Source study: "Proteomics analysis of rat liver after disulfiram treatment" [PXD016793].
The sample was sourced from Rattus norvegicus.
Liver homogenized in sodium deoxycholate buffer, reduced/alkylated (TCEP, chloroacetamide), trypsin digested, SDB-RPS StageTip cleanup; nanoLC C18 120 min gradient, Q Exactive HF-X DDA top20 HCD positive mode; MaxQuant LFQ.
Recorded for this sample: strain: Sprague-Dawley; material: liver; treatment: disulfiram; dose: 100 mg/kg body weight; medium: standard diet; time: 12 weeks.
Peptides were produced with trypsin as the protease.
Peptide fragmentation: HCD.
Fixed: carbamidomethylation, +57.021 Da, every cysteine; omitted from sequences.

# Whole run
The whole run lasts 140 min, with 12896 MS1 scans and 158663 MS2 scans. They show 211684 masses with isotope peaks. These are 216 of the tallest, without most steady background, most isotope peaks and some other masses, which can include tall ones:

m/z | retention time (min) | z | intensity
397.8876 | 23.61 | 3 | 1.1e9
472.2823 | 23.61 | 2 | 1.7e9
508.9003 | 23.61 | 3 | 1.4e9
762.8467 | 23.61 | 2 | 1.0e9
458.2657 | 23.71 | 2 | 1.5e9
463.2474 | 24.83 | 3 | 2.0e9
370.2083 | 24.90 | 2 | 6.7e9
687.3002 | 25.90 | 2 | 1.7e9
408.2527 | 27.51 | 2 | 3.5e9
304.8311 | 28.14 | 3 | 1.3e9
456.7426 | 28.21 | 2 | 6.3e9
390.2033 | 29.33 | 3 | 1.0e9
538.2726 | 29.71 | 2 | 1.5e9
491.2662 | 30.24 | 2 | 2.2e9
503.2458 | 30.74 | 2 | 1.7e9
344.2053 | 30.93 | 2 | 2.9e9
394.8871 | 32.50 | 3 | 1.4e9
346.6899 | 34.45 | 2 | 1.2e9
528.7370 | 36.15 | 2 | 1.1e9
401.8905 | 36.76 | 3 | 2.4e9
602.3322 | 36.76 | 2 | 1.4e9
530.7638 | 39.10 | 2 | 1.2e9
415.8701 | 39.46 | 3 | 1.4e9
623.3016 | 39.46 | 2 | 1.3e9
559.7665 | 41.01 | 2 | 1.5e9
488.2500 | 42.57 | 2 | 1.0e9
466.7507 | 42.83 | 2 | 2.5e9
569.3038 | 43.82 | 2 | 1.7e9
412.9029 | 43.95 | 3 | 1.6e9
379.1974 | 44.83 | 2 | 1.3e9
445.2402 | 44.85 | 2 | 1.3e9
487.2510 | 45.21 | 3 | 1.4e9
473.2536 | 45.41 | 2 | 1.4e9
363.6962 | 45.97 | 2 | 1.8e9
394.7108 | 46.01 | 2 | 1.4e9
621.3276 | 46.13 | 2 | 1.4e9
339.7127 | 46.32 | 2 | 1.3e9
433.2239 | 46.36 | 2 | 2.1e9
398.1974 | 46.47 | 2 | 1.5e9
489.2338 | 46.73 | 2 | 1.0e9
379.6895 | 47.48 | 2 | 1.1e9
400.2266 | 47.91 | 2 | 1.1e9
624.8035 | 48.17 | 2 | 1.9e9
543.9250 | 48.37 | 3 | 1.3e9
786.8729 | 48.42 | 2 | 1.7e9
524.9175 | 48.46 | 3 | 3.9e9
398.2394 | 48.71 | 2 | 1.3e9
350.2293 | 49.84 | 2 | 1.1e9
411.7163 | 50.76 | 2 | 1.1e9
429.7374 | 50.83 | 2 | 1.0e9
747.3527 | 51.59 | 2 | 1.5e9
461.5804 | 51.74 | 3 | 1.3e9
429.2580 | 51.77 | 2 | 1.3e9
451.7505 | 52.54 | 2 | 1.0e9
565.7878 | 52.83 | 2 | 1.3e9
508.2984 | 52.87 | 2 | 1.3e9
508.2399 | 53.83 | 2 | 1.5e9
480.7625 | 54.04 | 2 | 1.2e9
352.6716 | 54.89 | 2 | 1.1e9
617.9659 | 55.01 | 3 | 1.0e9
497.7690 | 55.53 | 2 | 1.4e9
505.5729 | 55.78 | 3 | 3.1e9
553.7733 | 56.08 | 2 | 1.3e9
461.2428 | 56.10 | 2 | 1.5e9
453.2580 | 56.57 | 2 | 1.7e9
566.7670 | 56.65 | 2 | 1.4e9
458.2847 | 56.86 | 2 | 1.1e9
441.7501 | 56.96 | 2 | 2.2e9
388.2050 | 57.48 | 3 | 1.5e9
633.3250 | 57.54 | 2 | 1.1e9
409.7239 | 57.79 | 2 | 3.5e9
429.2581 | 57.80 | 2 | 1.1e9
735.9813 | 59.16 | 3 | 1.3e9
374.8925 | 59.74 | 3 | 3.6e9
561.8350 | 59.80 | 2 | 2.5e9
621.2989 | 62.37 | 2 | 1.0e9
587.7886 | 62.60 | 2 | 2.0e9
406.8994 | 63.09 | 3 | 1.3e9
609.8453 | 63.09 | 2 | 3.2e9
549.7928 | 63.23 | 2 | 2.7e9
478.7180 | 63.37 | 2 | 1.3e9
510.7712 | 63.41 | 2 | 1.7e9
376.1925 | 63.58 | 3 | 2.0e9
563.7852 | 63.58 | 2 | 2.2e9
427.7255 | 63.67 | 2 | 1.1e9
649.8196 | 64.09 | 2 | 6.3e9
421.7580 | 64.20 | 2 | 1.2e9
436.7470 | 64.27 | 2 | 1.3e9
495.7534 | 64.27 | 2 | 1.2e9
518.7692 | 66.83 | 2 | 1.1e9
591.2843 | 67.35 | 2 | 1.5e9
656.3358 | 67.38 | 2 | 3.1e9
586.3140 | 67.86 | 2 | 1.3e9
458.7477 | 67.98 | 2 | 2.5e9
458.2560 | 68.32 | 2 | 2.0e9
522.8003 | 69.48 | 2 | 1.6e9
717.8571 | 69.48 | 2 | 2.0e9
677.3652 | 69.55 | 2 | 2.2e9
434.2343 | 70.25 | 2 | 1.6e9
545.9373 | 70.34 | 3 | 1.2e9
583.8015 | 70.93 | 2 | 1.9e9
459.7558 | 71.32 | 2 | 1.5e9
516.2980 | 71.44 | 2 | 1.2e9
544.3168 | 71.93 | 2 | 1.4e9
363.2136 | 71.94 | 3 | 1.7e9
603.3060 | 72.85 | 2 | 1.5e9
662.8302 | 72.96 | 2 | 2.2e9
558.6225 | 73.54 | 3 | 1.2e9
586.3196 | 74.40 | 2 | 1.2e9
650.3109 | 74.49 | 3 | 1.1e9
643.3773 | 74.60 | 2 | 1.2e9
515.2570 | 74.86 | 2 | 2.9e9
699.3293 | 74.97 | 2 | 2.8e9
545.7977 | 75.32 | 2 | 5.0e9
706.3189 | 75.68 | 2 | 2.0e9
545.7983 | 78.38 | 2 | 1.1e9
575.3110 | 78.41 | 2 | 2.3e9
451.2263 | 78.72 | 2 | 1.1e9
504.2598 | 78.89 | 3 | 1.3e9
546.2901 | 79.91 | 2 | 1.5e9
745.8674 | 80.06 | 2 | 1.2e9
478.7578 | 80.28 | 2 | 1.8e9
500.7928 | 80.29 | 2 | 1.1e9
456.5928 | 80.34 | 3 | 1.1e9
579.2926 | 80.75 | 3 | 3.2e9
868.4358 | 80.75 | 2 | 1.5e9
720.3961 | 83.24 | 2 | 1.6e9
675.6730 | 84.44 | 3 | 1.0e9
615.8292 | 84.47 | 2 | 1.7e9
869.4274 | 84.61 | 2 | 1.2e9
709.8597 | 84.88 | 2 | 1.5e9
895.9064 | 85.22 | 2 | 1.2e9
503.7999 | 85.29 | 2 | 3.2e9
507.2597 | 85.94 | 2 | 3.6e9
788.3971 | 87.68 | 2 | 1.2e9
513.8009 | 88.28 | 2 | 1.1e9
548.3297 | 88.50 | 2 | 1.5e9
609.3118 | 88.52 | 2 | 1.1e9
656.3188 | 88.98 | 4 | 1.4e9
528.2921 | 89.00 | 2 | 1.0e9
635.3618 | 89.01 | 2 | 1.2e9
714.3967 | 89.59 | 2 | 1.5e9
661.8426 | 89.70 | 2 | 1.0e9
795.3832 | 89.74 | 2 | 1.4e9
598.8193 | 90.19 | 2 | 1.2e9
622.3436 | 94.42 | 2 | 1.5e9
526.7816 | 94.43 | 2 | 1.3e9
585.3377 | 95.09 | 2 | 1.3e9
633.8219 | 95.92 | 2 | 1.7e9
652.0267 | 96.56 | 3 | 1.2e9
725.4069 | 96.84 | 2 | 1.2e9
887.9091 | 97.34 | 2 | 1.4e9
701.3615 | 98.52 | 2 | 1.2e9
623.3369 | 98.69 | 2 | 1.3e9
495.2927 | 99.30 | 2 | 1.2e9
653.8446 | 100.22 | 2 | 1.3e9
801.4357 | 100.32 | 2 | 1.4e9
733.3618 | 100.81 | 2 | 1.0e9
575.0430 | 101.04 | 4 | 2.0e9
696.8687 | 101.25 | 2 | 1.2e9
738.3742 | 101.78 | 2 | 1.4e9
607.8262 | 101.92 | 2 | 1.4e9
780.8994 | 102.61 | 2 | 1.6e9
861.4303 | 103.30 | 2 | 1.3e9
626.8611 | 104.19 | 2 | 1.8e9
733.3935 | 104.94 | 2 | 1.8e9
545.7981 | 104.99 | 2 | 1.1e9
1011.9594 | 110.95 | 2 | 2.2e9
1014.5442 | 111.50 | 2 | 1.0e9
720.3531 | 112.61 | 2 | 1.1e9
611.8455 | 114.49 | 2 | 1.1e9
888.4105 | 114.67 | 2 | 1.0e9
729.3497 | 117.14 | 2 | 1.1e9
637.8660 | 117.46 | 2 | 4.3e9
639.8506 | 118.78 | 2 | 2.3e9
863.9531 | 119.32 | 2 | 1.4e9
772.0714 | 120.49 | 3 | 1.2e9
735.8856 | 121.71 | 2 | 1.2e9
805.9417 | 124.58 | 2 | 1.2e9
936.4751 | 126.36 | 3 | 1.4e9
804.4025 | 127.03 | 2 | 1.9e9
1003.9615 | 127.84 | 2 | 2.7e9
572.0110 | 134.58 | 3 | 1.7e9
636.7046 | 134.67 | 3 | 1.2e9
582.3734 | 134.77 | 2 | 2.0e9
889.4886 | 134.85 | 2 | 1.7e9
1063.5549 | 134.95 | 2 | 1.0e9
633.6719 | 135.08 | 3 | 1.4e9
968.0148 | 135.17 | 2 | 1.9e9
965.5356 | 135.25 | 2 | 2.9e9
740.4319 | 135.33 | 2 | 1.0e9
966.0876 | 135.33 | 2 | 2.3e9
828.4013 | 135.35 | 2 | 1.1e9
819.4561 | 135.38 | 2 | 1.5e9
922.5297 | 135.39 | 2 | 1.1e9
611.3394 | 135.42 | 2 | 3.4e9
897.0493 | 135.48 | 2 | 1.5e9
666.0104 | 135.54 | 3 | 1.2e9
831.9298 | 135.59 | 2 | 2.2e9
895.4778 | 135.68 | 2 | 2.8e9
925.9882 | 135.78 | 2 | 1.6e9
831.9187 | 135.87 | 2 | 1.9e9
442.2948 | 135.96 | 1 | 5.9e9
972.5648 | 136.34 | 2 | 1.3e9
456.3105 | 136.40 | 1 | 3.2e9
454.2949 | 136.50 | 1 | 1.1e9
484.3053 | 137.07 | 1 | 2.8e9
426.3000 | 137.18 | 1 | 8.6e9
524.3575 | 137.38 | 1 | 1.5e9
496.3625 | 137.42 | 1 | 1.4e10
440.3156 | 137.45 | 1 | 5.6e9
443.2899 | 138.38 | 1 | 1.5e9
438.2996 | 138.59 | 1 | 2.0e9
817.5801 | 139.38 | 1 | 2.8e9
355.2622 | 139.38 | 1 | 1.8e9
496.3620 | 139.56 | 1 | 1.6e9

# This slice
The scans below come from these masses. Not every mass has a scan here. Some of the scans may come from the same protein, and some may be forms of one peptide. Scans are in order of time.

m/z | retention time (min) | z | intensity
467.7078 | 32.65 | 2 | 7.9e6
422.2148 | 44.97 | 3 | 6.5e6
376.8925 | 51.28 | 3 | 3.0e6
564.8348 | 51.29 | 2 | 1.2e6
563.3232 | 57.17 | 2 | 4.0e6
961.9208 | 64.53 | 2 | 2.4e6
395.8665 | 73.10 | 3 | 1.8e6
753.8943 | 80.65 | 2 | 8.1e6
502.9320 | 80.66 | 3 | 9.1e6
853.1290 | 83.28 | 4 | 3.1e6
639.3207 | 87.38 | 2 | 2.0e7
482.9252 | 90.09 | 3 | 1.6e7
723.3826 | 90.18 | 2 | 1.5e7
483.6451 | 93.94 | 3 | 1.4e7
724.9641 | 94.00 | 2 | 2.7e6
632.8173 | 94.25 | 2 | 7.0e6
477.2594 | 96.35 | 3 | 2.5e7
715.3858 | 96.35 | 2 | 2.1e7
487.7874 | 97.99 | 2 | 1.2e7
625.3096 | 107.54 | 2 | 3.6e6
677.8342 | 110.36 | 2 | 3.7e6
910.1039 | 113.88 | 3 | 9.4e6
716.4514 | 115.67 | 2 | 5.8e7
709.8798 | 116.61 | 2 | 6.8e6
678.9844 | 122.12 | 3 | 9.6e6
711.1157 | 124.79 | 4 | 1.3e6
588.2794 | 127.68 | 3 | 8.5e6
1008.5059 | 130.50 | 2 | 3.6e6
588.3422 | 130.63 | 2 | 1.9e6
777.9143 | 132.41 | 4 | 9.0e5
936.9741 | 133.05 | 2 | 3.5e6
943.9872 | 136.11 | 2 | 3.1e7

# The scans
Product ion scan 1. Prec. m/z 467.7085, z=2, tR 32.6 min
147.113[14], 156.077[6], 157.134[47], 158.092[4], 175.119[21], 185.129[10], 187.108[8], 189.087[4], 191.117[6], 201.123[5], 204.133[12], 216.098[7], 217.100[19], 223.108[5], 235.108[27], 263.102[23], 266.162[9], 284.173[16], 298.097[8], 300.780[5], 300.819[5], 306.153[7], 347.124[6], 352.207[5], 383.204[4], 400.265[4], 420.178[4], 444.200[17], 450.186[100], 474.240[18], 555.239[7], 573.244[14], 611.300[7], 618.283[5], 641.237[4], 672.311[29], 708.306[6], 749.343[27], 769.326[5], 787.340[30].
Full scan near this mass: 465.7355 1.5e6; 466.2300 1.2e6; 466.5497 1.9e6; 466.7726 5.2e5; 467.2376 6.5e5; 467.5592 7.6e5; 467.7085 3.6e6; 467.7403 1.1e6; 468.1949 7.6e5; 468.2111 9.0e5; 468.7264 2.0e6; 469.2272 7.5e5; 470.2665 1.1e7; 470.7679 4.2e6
Likeliest peptide: FDVECHK
Estimated probability: 99%
Other contenders: none in contention
Peak annotations:
787.340: y6
672.311: y5
235.108: a2
263.102: b2
444.200: y3
284.173: y2
573.244: y4
147.113: y1
266.162: y2-H2O
555.239: y4-H2O
769.326: y6-H2O

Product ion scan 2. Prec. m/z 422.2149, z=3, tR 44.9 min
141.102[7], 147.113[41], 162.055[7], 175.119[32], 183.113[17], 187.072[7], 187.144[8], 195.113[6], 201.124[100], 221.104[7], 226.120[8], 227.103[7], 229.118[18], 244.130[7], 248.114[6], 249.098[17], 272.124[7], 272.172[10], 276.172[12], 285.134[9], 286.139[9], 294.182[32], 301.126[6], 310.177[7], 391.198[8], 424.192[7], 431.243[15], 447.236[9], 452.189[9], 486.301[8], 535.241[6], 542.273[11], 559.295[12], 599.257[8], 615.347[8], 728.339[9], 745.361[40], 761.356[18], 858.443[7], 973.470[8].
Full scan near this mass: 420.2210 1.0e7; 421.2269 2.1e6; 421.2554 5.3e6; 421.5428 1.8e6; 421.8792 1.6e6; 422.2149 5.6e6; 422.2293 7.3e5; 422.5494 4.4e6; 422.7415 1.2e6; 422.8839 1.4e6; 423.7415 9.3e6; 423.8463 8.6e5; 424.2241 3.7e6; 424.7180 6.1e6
Likeliest peptide: DVEINGVFM(ox)PK
Estimated probability: 60%
Other contenders: something else 40%
Peak annotations:
147.113: y1
391.198: y3

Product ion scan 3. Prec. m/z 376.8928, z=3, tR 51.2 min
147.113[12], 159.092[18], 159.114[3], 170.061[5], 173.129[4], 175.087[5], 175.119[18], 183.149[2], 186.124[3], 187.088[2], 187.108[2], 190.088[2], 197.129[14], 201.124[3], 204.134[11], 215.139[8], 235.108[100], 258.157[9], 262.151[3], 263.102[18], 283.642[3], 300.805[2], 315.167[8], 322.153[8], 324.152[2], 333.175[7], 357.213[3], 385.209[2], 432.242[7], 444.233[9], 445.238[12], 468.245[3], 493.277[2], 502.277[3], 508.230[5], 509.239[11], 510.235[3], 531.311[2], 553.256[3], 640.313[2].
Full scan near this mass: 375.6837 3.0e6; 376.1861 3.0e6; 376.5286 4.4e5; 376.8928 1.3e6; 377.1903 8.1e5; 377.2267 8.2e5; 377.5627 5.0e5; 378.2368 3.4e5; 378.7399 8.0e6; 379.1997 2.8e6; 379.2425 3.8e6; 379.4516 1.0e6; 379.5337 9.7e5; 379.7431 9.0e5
Likeliest peptide: LKDIQVVEGK
Estimated probability: 99%
Other contenders: none in contention
Peak annotations:
147.113: y1
204.134: y2
258.157: y7³⁺
315.167: y3-H2O
432.242: y4
333.175: y3
357.213: b3
186.124: y2-H2O
187.108: y2-NH3
531.311: y5

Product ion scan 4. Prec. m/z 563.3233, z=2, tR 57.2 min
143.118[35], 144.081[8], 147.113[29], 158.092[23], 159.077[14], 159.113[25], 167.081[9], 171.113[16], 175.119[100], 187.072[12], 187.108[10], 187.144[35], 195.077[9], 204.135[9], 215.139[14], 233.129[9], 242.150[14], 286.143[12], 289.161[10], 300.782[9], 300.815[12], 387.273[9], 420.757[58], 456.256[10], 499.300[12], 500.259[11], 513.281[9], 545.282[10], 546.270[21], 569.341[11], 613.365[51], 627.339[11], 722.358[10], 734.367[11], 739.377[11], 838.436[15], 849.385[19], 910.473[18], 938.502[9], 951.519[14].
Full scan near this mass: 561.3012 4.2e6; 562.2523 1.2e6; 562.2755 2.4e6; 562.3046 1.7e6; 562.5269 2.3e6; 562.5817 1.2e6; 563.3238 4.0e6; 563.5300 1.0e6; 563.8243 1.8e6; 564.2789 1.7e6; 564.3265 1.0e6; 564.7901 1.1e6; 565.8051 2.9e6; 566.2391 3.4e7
Likeliest peptide: GLDARPEVIR
Estimated probability: 99%
Other contenders: none in contention
Peak annotations:
175.119: y1
420.757: y7²⁺
613.365: y5
143.118: a2
158.092: y1-NH3
171.113: b2
838.436: b8
159.077: DA-CO internal
951.519: b9
286.143: b3
187.072: DA internal
739.377: b7
456.256: LDAR internal
722.358: b7-NH3
387.273: y3
938.502: y8-NH3
513.281: b5

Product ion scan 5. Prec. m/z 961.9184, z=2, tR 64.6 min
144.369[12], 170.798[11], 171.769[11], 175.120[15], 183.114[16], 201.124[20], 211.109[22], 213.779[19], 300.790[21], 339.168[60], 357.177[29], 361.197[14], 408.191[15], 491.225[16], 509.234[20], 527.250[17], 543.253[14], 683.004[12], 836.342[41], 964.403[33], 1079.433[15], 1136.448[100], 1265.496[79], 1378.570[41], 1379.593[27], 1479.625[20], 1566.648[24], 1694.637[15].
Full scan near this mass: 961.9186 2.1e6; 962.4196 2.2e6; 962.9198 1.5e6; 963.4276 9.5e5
Likeliest peptide: EVQSTLEGDQGSCGNWR
Estimated probability: 99%
Other contenders: none in contention
Peak annotations:
1136.448: y10
1265.496: y11
339.168: b3-H2O
1378.570: y12
836.342: y7
964.403: y8
357.177: b3
1566.648: y14
211.109: b2-H2O
201.124: a2
1479.625: y13
527.250: b5-H2O
1079.433: y9
175.120: y1
361.197: y2

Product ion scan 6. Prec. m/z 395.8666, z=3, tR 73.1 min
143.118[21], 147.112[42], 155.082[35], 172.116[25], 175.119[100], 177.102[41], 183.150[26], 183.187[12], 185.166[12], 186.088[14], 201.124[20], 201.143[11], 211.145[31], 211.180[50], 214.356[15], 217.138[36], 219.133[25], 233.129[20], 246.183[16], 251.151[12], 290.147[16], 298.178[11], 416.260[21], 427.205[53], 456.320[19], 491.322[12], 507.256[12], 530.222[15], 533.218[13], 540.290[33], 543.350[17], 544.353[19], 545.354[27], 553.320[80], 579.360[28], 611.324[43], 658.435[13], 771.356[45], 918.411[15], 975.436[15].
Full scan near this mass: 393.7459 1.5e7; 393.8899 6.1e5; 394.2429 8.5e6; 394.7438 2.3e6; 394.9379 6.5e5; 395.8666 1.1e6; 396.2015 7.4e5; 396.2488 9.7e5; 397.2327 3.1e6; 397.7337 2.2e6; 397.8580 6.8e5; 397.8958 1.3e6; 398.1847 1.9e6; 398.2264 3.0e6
Likeliest peptide: LPGFCALHDR
Estimated probability: 99%
Other contenders: none in contention
Peak annotations:
175.119: y1
427.205: y3
771.356: y6
611.324: y5
540.290: y4
211.145: b2
183.150: a2
290.147: y2
918.411: y7
975.436: y8
533.218: PGFCA internal

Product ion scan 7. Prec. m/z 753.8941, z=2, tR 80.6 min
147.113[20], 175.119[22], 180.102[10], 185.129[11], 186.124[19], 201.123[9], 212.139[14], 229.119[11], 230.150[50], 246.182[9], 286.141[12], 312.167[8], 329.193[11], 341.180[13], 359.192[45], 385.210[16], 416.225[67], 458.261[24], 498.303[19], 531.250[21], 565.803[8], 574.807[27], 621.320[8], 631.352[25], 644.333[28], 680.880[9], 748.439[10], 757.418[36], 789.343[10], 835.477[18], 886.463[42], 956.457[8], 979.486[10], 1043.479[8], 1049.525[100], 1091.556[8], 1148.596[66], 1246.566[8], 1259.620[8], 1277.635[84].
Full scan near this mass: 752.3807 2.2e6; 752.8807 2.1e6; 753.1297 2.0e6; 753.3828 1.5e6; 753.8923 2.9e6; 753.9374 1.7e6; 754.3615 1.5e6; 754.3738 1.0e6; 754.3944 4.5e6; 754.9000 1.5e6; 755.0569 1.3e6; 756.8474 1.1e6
Likeliest peptide: TKEVYELLDSPGR
Estimated probability: 99%
Other contenders: none in contention
Peak annotations:
1049.525: y9
1277.635: y11
416.225: y4
1148.596: y10
230.150: b2
359.192: b3
886.463: y8
757.418: y7
644.333: y6
574.807: y10²⁺
458.261: b4
175.119: y1
531.250: y5
212.139: b2-H2O
341.180: b3-H2O
329.193: y3
229.119: EV internal
201.123: EV-CO internal
621.320: b5
312.167: y3-NH3
1259.620: y11-H2O
1091.556: b9

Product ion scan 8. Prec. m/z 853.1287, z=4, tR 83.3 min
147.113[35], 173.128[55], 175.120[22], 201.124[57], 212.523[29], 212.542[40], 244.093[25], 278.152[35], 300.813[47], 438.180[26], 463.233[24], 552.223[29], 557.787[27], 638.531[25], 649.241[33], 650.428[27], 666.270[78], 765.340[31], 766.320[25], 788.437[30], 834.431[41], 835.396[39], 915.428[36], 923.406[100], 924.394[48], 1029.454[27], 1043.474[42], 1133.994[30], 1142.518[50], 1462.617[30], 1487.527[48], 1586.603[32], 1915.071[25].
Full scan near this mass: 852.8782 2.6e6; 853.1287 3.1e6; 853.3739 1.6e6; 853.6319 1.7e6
Likeliest peptide: LSDNQNKDQVTTLEVHVCDCEGTVNNCMK picked at isotope +1
Estimated probability: 90%
Other contenders: none in contention
Peak annotations:
923.406: y8
666.270: y5
201.124: b2
173.128: a2
1487.527: y12
1043.474: b9
915.428: b8
147.113: y1
278.152: y2
649.241: y5-NH3
1586.603: y13
765.340: y6
1133.994: y19²⁺
552.223: y4
438.180: y3
244.093: DQ internal

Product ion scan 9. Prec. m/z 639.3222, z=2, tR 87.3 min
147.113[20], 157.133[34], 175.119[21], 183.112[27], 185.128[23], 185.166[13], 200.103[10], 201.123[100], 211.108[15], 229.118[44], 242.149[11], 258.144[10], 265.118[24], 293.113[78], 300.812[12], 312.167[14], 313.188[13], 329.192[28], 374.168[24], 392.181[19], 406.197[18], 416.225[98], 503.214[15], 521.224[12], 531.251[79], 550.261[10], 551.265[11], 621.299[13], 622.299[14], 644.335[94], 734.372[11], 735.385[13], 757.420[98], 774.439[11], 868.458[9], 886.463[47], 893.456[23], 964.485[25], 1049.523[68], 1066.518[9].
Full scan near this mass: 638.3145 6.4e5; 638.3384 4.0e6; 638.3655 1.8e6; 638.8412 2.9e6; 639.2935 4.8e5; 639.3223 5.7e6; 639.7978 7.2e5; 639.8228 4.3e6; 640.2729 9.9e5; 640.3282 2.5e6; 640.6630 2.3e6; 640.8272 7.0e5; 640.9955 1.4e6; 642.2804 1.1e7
Against scan 7, this peptide measures about 229.14 Da lighter. The peaks in common include scan 7's y1, y3, y4, y5, y6, y7, y8 and y9. Shifted by that mass: scan 7's b4 to 229.118 (b2 here), b5 to 392.181 (b3 here).
Likeliest peptide: EVYELLDSPGR
Estimated probability: 99%
Other contenders: none in contention
Peak annotations:
201.123: a2
416.225: y4
757.420: y7
644.335: y6
531.251: y5
293.113: YE internal
1049.523: y9
886.463: y8
229.118: b2
329.192: y3
265.118: YE-CO internal
374.168: b3-H2O
175.119: y1
392.181: b3
406.197: YEL internal
503.214: b4-H2O
211.108: b2-H2O
312.167: y3-NH3
521.224: b4
868.458: y8-H2O

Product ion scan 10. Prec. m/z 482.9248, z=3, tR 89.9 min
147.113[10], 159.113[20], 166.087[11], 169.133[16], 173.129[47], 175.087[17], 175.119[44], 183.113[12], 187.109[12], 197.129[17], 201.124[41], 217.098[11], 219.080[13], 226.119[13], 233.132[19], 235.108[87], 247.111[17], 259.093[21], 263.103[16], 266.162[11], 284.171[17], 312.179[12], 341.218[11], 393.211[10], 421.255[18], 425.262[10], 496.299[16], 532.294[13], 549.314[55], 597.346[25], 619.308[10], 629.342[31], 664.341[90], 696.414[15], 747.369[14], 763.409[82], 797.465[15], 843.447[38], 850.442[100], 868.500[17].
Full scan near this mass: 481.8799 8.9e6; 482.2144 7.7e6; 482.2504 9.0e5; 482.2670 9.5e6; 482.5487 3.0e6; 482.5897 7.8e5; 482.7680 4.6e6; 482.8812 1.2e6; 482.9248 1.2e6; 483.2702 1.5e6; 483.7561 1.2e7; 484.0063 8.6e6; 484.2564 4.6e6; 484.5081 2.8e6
Likeliest peptide: GSVVM(ox)IPSYALHR picked at isotope +1
Estimated probability: 90%
Other contenders: none in contention
Peak annotations:
175.119: y1
843.447: y7
496.299: y4
226.119: b3-H2O
312.179: y2
425.262: y3

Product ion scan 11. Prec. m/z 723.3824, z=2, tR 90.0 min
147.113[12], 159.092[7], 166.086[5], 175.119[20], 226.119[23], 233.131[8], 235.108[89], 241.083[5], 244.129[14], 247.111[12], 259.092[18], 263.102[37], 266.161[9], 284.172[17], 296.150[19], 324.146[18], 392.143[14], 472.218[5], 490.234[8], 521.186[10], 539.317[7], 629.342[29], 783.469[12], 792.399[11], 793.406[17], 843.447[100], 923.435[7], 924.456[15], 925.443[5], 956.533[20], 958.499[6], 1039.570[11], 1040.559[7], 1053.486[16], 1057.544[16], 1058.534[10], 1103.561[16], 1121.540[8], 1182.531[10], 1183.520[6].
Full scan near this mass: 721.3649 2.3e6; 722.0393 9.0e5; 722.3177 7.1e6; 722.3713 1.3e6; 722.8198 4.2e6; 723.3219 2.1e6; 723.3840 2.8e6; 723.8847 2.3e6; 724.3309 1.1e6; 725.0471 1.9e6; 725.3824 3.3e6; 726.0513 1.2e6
Likeliest peptide: GSVVM(ox)IPSYALHR
Estimated probability: 90%
Other contenders: none in contention
Peak annotations:
843.447: y7
226.119: b3-H2O
956.533: y8
175.119: y1
1103.561: y9
244.129: b3
1039.570: y9-CH4SO
490.234: b5
539.317: b6-CH4SO
472.218: b5-H2O

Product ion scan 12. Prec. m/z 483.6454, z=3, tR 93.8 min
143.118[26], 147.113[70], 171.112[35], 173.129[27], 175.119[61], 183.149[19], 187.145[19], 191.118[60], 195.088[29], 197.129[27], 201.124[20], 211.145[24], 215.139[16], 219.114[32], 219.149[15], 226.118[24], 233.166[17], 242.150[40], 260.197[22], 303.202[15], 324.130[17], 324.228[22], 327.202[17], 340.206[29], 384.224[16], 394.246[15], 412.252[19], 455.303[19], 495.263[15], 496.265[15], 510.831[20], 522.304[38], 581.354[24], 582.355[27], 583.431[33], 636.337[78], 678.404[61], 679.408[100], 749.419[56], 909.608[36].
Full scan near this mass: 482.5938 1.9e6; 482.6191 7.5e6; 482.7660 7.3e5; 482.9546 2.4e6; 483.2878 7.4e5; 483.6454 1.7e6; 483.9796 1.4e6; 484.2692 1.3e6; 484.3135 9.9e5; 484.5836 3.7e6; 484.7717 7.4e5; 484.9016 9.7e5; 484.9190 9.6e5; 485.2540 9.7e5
Likeliest peptide: QGLLQPTKPIILK
Estimated probability: 90%
Other contenders: none in contention
Peak annotations:
147.113: y1
522.304: b5-H2O
909.608: y8
260.197: y2
324.228: PII internal
510.831: y9-NH3²⁺
187.145: y3²⁺
412.252: b4
455.303: y8²⁺
327.202: PTK internal
394.246: b4-H2O

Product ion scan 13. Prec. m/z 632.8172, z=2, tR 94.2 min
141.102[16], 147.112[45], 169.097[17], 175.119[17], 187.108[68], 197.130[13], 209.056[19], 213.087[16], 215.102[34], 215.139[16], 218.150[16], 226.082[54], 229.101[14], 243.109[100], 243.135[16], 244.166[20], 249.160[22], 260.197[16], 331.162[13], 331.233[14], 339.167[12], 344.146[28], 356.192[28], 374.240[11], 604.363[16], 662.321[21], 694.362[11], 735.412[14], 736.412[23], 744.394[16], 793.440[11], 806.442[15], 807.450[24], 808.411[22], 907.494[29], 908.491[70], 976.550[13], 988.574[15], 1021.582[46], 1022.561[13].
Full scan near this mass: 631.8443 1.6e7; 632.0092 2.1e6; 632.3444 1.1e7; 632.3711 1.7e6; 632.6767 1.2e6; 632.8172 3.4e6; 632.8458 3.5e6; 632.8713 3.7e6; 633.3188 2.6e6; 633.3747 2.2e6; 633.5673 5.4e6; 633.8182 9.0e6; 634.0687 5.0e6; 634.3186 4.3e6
Likeliest peptide: DVEINGVFM(ox)PK
Estimated probability: 99%
Other contenders: none in contention
Peak annotations:
187.108: a2
147.112: y1
215.102: b2
344.146: b3
808.411: y7
244.166: y2
339.167: y6-NH3²⁺
694.362: y6
Likely co-fragmented peptide: NQLTAMSSVLAK [z=2] - y2 218.150, b2 243.109, y3 331.233, b3 356.192, y6 604.363, y7 735.412, y8 806.442, y9 907.494

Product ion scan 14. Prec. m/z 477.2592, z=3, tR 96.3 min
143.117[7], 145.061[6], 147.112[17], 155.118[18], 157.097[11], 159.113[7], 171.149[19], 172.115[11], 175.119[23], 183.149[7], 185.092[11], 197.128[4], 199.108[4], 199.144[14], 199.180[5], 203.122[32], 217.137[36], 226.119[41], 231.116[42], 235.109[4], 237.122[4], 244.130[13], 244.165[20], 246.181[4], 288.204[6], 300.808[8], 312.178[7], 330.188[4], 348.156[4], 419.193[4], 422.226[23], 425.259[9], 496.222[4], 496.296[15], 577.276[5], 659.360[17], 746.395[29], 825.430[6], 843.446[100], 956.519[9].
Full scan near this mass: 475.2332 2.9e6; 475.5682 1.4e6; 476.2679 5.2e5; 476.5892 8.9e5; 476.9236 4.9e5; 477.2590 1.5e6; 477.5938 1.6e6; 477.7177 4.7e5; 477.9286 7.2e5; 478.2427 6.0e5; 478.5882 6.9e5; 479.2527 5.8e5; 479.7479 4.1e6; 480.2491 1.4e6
Relative to scan 11, the neutral mass is about 15.99 Da lighter. Recurring here: scan 11's b3, y1, y7 and y8.
Likeliest peptide: GSVVMIPSYALHR
Estimated probability: 99%
Other contenders: none in contention
Peak annotations:
843.446: y7
231.116: VM internal
226.119: b3-H2O
203.122: VM-CO internal
746.395: y6
422.226: y7²⁺
175.119: y1
171.149: VV-CO internal
659.360: y5
496.296: y4
199.144: VV internal
244.130: b3
157.097: PS-CO internal
185.092: PS internal
425.259: y3
956.519: y8
312.178: y2
825.430: y7-H2O
145.061: b2
348.156: PSY internal
419.193: PSYA internal
235.109: YA internal
330.188: y5²⁺

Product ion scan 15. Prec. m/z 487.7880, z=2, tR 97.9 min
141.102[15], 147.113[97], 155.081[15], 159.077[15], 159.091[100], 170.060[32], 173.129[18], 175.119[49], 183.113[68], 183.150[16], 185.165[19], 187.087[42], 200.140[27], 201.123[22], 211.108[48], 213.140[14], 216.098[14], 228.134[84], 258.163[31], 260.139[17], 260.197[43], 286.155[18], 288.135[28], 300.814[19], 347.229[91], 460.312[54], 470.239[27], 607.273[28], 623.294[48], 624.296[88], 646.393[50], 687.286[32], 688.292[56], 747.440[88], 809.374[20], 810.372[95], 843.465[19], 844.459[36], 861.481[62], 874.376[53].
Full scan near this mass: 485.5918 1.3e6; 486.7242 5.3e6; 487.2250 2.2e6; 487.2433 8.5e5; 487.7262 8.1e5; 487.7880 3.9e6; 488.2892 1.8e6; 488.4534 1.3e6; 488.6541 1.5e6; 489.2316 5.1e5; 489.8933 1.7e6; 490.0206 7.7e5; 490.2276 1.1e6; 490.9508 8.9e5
Likeliest peptide: LNTWISLK
Estimated probability: 99%
Other contenders: none in contention
Peak annotations:
159.091: immonium W
147.113: y1
347.229: y3
747.440: y6
228.134: b2
183.113: IS-H2O internal
861.481: y7
460.312: y4
646.393: y5
211.108: b2-NH3
260.197: y2
844.459: y7-NH3
288.135: TW internal
200.140: a2
201.123: IS internal
843.465: y7-H2O
173.129: IS-CO internal
260.139: TW-CO internal
216.098: NT internal

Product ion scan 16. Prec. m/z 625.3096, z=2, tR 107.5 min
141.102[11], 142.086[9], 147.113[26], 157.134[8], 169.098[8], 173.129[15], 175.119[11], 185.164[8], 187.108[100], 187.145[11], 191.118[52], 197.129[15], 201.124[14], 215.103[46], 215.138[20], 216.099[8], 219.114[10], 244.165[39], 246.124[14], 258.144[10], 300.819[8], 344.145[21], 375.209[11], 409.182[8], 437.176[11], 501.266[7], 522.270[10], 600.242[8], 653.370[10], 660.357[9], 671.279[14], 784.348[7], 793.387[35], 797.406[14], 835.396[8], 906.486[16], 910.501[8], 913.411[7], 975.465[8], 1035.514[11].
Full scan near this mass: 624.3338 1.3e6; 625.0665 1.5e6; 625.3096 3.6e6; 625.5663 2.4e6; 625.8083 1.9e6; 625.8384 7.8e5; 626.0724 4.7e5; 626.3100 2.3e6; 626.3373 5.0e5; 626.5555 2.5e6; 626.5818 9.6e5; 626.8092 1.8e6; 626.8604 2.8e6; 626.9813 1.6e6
Compared with scan 13, this peptide measures about 15.02 Da lighter. The peaks in common include scan 13's b2, b3, y1 and y2. Moved by the same mass: that scan's y7 to 793.387.
Likeliest peptide: DVEIN(deam)GVFMPK
Estimated probability: 95%
Other contenders: none in contention
Peak annotations:
187.108: a2
215.103: b2
244.165: y2
793.387: y7
147.113: y1
344.145: b3
906.486: y8
1035.514: y9
375.209: y3
522.270: y4

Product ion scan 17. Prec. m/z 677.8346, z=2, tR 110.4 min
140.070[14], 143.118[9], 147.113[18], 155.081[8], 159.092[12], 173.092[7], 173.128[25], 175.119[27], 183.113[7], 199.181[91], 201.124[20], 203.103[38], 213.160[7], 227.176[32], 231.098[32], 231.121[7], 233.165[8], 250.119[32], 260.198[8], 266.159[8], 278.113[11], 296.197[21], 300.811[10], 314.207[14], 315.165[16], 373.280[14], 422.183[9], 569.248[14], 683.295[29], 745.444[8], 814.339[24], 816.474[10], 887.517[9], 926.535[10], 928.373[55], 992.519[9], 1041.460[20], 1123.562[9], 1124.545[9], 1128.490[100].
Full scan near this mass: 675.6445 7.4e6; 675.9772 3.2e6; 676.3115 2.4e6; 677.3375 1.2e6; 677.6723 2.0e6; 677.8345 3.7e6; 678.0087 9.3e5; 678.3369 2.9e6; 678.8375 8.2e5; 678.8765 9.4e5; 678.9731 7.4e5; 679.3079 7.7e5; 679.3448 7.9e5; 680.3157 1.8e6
Likeliest peptide: LISLNMNFCSR
Estimated probability: 99%
Other contenders: none in contention
Peak annotations:
1128.490: y9
199.181: a2
928.373: y7
227.176: b2
683.295: y5
175.119: y1
173.128: IS-CO internal
814.339: y6
296.197: b3-H2O
201.124: IS internal
1041.460: y8
315.165: SLN internal
569.248: y4
314.207: b3
422.183: y3
183.113: IS-H2O internal

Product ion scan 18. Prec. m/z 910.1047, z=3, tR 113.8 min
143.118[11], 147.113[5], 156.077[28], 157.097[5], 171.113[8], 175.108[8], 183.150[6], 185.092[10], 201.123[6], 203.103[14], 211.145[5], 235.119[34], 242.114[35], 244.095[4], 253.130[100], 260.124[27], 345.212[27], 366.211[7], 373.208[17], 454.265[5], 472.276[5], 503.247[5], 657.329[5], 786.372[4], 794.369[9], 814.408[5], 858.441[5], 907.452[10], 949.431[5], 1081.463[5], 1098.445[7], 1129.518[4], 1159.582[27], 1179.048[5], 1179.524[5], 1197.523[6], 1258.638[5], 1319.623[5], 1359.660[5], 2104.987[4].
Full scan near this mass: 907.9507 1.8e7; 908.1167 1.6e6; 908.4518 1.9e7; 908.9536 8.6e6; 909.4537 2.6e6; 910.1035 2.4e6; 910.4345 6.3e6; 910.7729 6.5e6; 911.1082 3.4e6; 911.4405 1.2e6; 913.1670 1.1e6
Likeliest peptide: no reliable match

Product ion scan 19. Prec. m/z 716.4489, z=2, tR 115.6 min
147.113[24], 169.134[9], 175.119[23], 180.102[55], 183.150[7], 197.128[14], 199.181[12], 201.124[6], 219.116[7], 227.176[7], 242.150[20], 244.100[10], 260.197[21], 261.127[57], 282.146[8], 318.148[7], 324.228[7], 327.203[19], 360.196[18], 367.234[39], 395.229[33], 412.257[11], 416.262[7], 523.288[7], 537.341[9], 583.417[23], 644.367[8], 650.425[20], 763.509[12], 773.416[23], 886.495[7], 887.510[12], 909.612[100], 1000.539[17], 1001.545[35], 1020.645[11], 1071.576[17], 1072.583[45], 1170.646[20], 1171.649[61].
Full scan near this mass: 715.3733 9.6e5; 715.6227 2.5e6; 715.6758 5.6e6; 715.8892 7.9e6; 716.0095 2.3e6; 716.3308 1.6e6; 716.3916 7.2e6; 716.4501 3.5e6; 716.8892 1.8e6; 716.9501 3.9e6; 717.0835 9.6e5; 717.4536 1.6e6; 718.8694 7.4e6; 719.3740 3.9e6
Compared with scan 12, this peptide measures about 17.03 Da lighter. The peaks in common include scan 12's y1, y2 and y8. Shifted by that mass: that scan's b4 to 395.229.
Likeliest peptide: (pyro)-QGLLQPTKPIILK
Estimated probability: 99%
Other contenders: none in contention
Peak annotations:
909.612: y8
367.234: a4
395.229: b4
147.113: y1
583.417: y5
260.197: y2
650.425: PTKPII internal
327.203: PTK internal
1020.645: y9-NH3
412.257: GLLQ internal
537.341: PTKPI internal
282.146: b3
324.228: PII internal
523.288: b5

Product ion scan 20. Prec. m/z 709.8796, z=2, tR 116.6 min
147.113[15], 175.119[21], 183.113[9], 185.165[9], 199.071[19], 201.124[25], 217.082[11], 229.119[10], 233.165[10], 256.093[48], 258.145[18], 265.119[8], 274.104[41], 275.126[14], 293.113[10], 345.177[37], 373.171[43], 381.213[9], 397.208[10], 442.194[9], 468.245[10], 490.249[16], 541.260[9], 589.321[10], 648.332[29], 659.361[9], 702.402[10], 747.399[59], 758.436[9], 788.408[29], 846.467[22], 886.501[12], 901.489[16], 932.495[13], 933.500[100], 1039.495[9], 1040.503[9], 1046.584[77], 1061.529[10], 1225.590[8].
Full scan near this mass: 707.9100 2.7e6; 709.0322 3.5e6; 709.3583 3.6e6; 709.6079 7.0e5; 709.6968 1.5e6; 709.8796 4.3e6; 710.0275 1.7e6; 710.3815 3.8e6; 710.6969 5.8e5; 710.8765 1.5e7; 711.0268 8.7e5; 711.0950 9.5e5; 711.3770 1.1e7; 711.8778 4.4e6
Likeliest peptide: DTGVISVVTSGLDR
Estimated probability: 99%
Other contenders: none in contention
Peak annotations:
933.500: y9
1046.584: y10
747.399: y7
256.093: b3-H2O
373.171: b4
274.104: b3
345.177: a4
648.332: y6
201.124: IS internal
846.467: y8
175.119: y1
199.071: b2-H2O
258.145: TGV internal
217.082: b2
229.119: LD internal
468.245: b5-H2O
183.113: IS-H2O internal

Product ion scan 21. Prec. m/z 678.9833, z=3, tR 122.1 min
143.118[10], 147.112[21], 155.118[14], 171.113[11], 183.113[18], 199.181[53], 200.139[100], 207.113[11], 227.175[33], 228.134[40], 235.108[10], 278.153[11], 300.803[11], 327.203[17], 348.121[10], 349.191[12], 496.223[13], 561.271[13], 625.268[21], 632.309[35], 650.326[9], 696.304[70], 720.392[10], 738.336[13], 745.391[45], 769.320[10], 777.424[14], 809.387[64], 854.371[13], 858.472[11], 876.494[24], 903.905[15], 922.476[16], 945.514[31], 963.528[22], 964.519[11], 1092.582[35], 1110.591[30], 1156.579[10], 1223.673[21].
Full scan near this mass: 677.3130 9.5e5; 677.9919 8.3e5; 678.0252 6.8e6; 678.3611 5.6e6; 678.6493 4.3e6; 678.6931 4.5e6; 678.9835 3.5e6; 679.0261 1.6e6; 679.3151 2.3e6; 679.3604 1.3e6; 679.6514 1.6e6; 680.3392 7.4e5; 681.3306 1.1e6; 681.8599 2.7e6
Likeliest peptide: VAVGCRLSN(deam)GEGMAAAEEGR
Estimated probability: 30%
Other contenders: something else 70%
Peak annotations:
632.309: y6
327.203: b4
561.271: y5
171.113: b2
143.118: a2

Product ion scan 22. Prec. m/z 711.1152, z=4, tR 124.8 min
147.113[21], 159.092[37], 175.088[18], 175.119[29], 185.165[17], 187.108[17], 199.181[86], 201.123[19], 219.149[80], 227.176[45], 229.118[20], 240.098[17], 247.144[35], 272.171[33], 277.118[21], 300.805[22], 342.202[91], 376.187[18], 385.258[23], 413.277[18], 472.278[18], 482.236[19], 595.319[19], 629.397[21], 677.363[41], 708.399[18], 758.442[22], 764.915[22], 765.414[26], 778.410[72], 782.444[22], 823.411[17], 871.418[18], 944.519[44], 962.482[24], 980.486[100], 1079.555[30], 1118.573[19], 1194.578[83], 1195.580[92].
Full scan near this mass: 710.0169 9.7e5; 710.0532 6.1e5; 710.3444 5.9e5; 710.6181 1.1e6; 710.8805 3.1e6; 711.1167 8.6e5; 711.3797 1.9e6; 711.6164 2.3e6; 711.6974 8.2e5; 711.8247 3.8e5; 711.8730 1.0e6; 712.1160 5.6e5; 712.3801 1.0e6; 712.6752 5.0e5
Likeliest peptide: VFEMVEALQEHPRDPNQILIGYSR
Estimated probability: 90%
Other contenders: none in contention
Peak annotations:
219.149: a2
247.144: b2
175.119: y1
765.414: y13²⁺+i
764.915: y13²⁺
1118.573: y19²⁺
595.319: y5
482.236: y4
708.399: y6
376.187: b3

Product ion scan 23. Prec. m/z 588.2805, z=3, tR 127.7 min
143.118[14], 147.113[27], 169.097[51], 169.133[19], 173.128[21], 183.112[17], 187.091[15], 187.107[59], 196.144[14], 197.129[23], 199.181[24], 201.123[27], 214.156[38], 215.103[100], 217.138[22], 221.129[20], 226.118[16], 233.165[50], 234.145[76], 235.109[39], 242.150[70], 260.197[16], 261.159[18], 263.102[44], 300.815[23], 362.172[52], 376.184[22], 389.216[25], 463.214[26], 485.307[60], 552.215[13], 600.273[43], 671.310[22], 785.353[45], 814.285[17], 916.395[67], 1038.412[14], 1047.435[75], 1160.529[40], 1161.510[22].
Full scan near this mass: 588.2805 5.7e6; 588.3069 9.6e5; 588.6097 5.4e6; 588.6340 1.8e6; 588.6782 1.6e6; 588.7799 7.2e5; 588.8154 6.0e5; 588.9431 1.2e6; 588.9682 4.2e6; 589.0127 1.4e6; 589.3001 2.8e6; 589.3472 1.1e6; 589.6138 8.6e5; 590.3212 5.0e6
Likeliest peptide: VDFLQLMMNAHNDSK
Estimated probability: 99%
Other contenders: none in contention
Peak annotations:
215.103: b2
234.145: y2
1047.435: y9
242.150: LQ internal
916.395: y8
187.107: a2
362.172: b3
233.165: FL-CO internal
785.353: y7
263.102: DF internal
600.273: y5
235.109: DF-CO internal
214.156: LQ-CO internal
147.113: y1
463.214: y4
389.216: FLQ internal
671.310: y6
376.184: DFL internal
261.159: FL internal

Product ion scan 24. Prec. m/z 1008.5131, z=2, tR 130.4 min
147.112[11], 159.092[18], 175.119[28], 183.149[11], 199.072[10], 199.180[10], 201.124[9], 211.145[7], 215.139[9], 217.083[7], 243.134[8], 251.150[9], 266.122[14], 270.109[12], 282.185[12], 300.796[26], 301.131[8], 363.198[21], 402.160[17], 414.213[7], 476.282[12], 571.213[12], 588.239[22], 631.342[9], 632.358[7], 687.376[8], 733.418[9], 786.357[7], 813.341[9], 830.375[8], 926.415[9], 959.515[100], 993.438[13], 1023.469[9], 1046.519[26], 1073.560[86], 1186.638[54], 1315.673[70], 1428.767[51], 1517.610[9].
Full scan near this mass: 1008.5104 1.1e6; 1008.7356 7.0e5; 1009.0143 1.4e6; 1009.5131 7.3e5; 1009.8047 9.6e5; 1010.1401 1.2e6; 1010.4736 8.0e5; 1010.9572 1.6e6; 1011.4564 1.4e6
Likeliest peptide: DTANWLEINPETGVISTR
Estimated probability: 90%
Other contenders: none in contention
Peak annotations:
959.515: y9
1073.560: y10
1315.673: y12
1186.638: y11
1428.767: y13
175.119: y1
588.239: b5
363.198: y3
159.092: immonium W
402.160: b4
571.213: b5-NH3
270.109: b3-H2O
476.282: y4
199.072: b2-H2O
813.341: b7-NH3
201.124: IS internal
733.418: y7
215.139: LE-CO internal
926.415: b8-NH3
301.131: NW internal
830.375: b7
243.134: LE internal
414.213: NWL internal
217.083: b2

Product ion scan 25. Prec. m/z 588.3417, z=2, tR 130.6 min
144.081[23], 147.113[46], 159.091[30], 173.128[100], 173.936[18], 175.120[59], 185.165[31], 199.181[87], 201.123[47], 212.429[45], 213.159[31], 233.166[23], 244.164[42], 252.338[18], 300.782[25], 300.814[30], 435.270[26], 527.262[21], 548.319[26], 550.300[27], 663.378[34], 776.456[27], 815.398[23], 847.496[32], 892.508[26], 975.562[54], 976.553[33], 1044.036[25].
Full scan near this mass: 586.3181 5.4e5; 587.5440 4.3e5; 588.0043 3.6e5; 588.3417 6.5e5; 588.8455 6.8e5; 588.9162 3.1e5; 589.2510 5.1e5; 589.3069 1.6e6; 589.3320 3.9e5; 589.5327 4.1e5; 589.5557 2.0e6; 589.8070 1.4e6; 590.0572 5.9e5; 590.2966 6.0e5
Likeliest peptide: TVQALIDFIR
Estimated probability: 99%
Other contenders: none in contention
Peak annotations:
173.128: a2
175.120: y1
975.562: y8
201.123: b2
663.378: y5
847.496: y7
550.300: y4
776.456: y6
435.270: y3

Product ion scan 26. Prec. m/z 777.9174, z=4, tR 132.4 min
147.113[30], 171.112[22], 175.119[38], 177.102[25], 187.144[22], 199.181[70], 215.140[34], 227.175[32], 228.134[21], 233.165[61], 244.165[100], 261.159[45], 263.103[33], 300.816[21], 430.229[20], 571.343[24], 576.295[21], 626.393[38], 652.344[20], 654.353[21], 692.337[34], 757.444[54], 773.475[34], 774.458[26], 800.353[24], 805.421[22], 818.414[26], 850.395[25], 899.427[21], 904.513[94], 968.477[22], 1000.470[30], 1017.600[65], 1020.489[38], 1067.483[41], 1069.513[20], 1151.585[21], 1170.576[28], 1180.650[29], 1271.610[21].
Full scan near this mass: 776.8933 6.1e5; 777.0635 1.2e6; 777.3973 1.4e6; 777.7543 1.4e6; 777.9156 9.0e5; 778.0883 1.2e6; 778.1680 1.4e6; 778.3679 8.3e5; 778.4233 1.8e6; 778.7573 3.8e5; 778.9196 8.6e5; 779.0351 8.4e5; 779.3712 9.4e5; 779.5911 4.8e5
Likeliest peptide: FDGNTLKTTHVVNLGSNQYLFSVIVDPK picked at isotope +2
Estimated probability: 80%
Other contenders: something else 20%
Peak annotations:
244.165: y2
904.513: y8
1017.600: y9
757.444: y7
263.103: b2
147.113: y1
1180.650: y10
571.343: y5

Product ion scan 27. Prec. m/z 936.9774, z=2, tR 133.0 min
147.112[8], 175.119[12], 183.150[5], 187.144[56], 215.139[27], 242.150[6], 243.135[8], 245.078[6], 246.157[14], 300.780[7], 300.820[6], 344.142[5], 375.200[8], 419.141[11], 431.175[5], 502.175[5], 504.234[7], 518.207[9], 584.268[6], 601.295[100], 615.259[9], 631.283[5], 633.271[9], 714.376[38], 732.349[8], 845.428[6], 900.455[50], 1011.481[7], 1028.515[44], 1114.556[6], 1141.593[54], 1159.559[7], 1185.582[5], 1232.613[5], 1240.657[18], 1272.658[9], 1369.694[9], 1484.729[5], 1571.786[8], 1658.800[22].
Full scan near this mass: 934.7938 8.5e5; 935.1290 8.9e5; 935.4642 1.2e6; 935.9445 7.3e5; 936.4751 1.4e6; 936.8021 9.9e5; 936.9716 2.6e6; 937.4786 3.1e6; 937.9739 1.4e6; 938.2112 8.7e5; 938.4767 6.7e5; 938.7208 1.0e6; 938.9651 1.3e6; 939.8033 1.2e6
Likeliest peptide: TISSDEVLQWLPEEAR
Estimated probability: 90%
Other contenders: none in contention
Peak annotations:
601.295: y5
187.144: a2
1141.593: y9
900.455: y7
1028.515: y8
714.376: y6
215.139: b2
1658.800: y14
1240.657: y10
246.157: y2
175.119: y1
419.141: SSDE internal
633.271: b6
615.259: b6-H2O
1369.694: b12
1272.658: b11
375.200: y3
732.349: b7
1571.786: y13
1011.481: y8-NH3
504.234: b5
1159.559: b10
242.150: LQ internal
245.078: DE internal
584.268: y5-NH3
845.428: b8
1484.729: y12
431.175: SDEV internal

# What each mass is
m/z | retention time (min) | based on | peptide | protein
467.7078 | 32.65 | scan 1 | FDVECHK | Cyp3a1
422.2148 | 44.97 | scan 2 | DVEINGVFM(ox)PK (uncertain) | Cyp3a1, if the peptide is right
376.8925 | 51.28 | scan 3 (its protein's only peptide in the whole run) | LKDIQVVEGK | Nudcd1 (rests on one peptide)
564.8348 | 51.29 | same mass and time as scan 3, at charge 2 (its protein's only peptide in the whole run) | LKDIQVVEGK | Nudcd1 (rests on one peptide)
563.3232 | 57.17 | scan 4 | GLDARPEVIR | Cdh1
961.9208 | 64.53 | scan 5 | EVQSTLEGDQGSCGNWR | Llgl2
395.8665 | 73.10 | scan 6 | LPGFCALHDR | Llgl2
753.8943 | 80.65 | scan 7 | TKEVYELLDSPGR | Paics
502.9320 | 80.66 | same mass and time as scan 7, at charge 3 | TKEVYELLDSPGR | Paics
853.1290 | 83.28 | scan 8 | LSDNQNKDQVTTLEVHVCDCEGTVNNCMK picked at isotope +1 | Cdh1
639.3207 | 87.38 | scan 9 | EVYELLDSPGR | Paics
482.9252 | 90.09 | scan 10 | GSVVM(ox)IPSYALHR picked at isotope +1 | Cyp3a1
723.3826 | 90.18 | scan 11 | GSVVM(ox)IPSYALHR | Cyp3a1
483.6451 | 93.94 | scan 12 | QGLLQPTKPIILK | Cyp3a1
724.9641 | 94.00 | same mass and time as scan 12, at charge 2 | QGLLQPTKPIILK | Cyp3a1
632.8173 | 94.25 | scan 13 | DVEINGVFM(ox)PK | Cyp3a1
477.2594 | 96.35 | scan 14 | GSVVMIPSYALHR | Cyp3a1
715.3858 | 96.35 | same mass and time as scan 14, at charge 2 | GSVVMIPSYALHR | Cyp3a1
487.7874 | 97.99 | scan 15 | LNTWISLK | Paics
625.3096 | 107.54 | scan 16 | DVEIN(deam)GVFMPK | Cyp3a1
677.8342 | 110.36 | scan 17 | LISLNMNFCSR | Smpd1
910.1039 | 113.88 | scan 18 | no label | -
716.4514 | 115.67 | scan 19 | (pyro)-QGLLQPTKPIILK | Cyp3a1
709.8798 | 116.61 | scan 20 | DTGVISVVTSGLDR | Cdh1
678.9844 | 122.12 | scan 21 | VAVGCRLSN(deam)GEGMAAAEEGR (only a guess) | Llgl2, if the peptide is right
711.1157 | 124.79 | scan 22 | VFEMVEALQEHPRDPNQILIGYSR | Llgl2
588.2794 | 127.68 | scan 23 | VDFLQLMMNAHNDSK | Cyp3a1
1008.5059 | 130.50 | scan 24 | DTANWLEINPETGVISTR | Cdh1
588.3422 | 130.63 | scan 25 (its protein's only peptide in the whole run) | TVQALIDFIR | Atg12 (rests on one peptide)
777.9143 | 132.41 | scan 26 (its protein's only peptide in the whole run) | FDGNTLKTTHVVNLGSNQYLFSVIVDPK picked at isotope +2 (uncertain) | Nudcd1, if the peptide is right (rests on one peptide)
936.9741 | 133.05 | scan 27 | TISSDEVLQWLPEEAR | Llgl2
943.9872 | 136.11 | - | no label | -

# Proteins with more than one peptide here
- Scans 1, 10, 11, 12, 13, 14, 16, 19 and 23: 5 peptides of Cytochrome P450 3A1 (Cyp3a1, P04800). These scans cover residues 60-66, 269-283, 381-404 and 481-493 of its 504 residues. Scan 2 may belong here too.
- Scans 4, 8, 20 and 24: 4 peptides of Cadherin-1 (Cdh1, Q9R0T4). These scans cover residues 326-339, 532-549, 673-701 and 779-788 of its 886 residues.
- Scans 5, 6, 22 and 27: 4 peptides of LLGL scribble cell polarity complex component 2 (Llgl2, A0A8I5Y153). These scans cover residues 209-234, 238-261 and 1033-1049 of its 1081 residues. Scan 21 may belong here too.
- Scans 7, 9 and 15: 3 peptides of Bifunctional phosphoribosylaminoimidazole carboxylase/phosphoribosylaminoimidazole succinocarboxamide synthetase (Paics, P51583). These scans cover residues 18-30 and 407-414 of its 425 residues.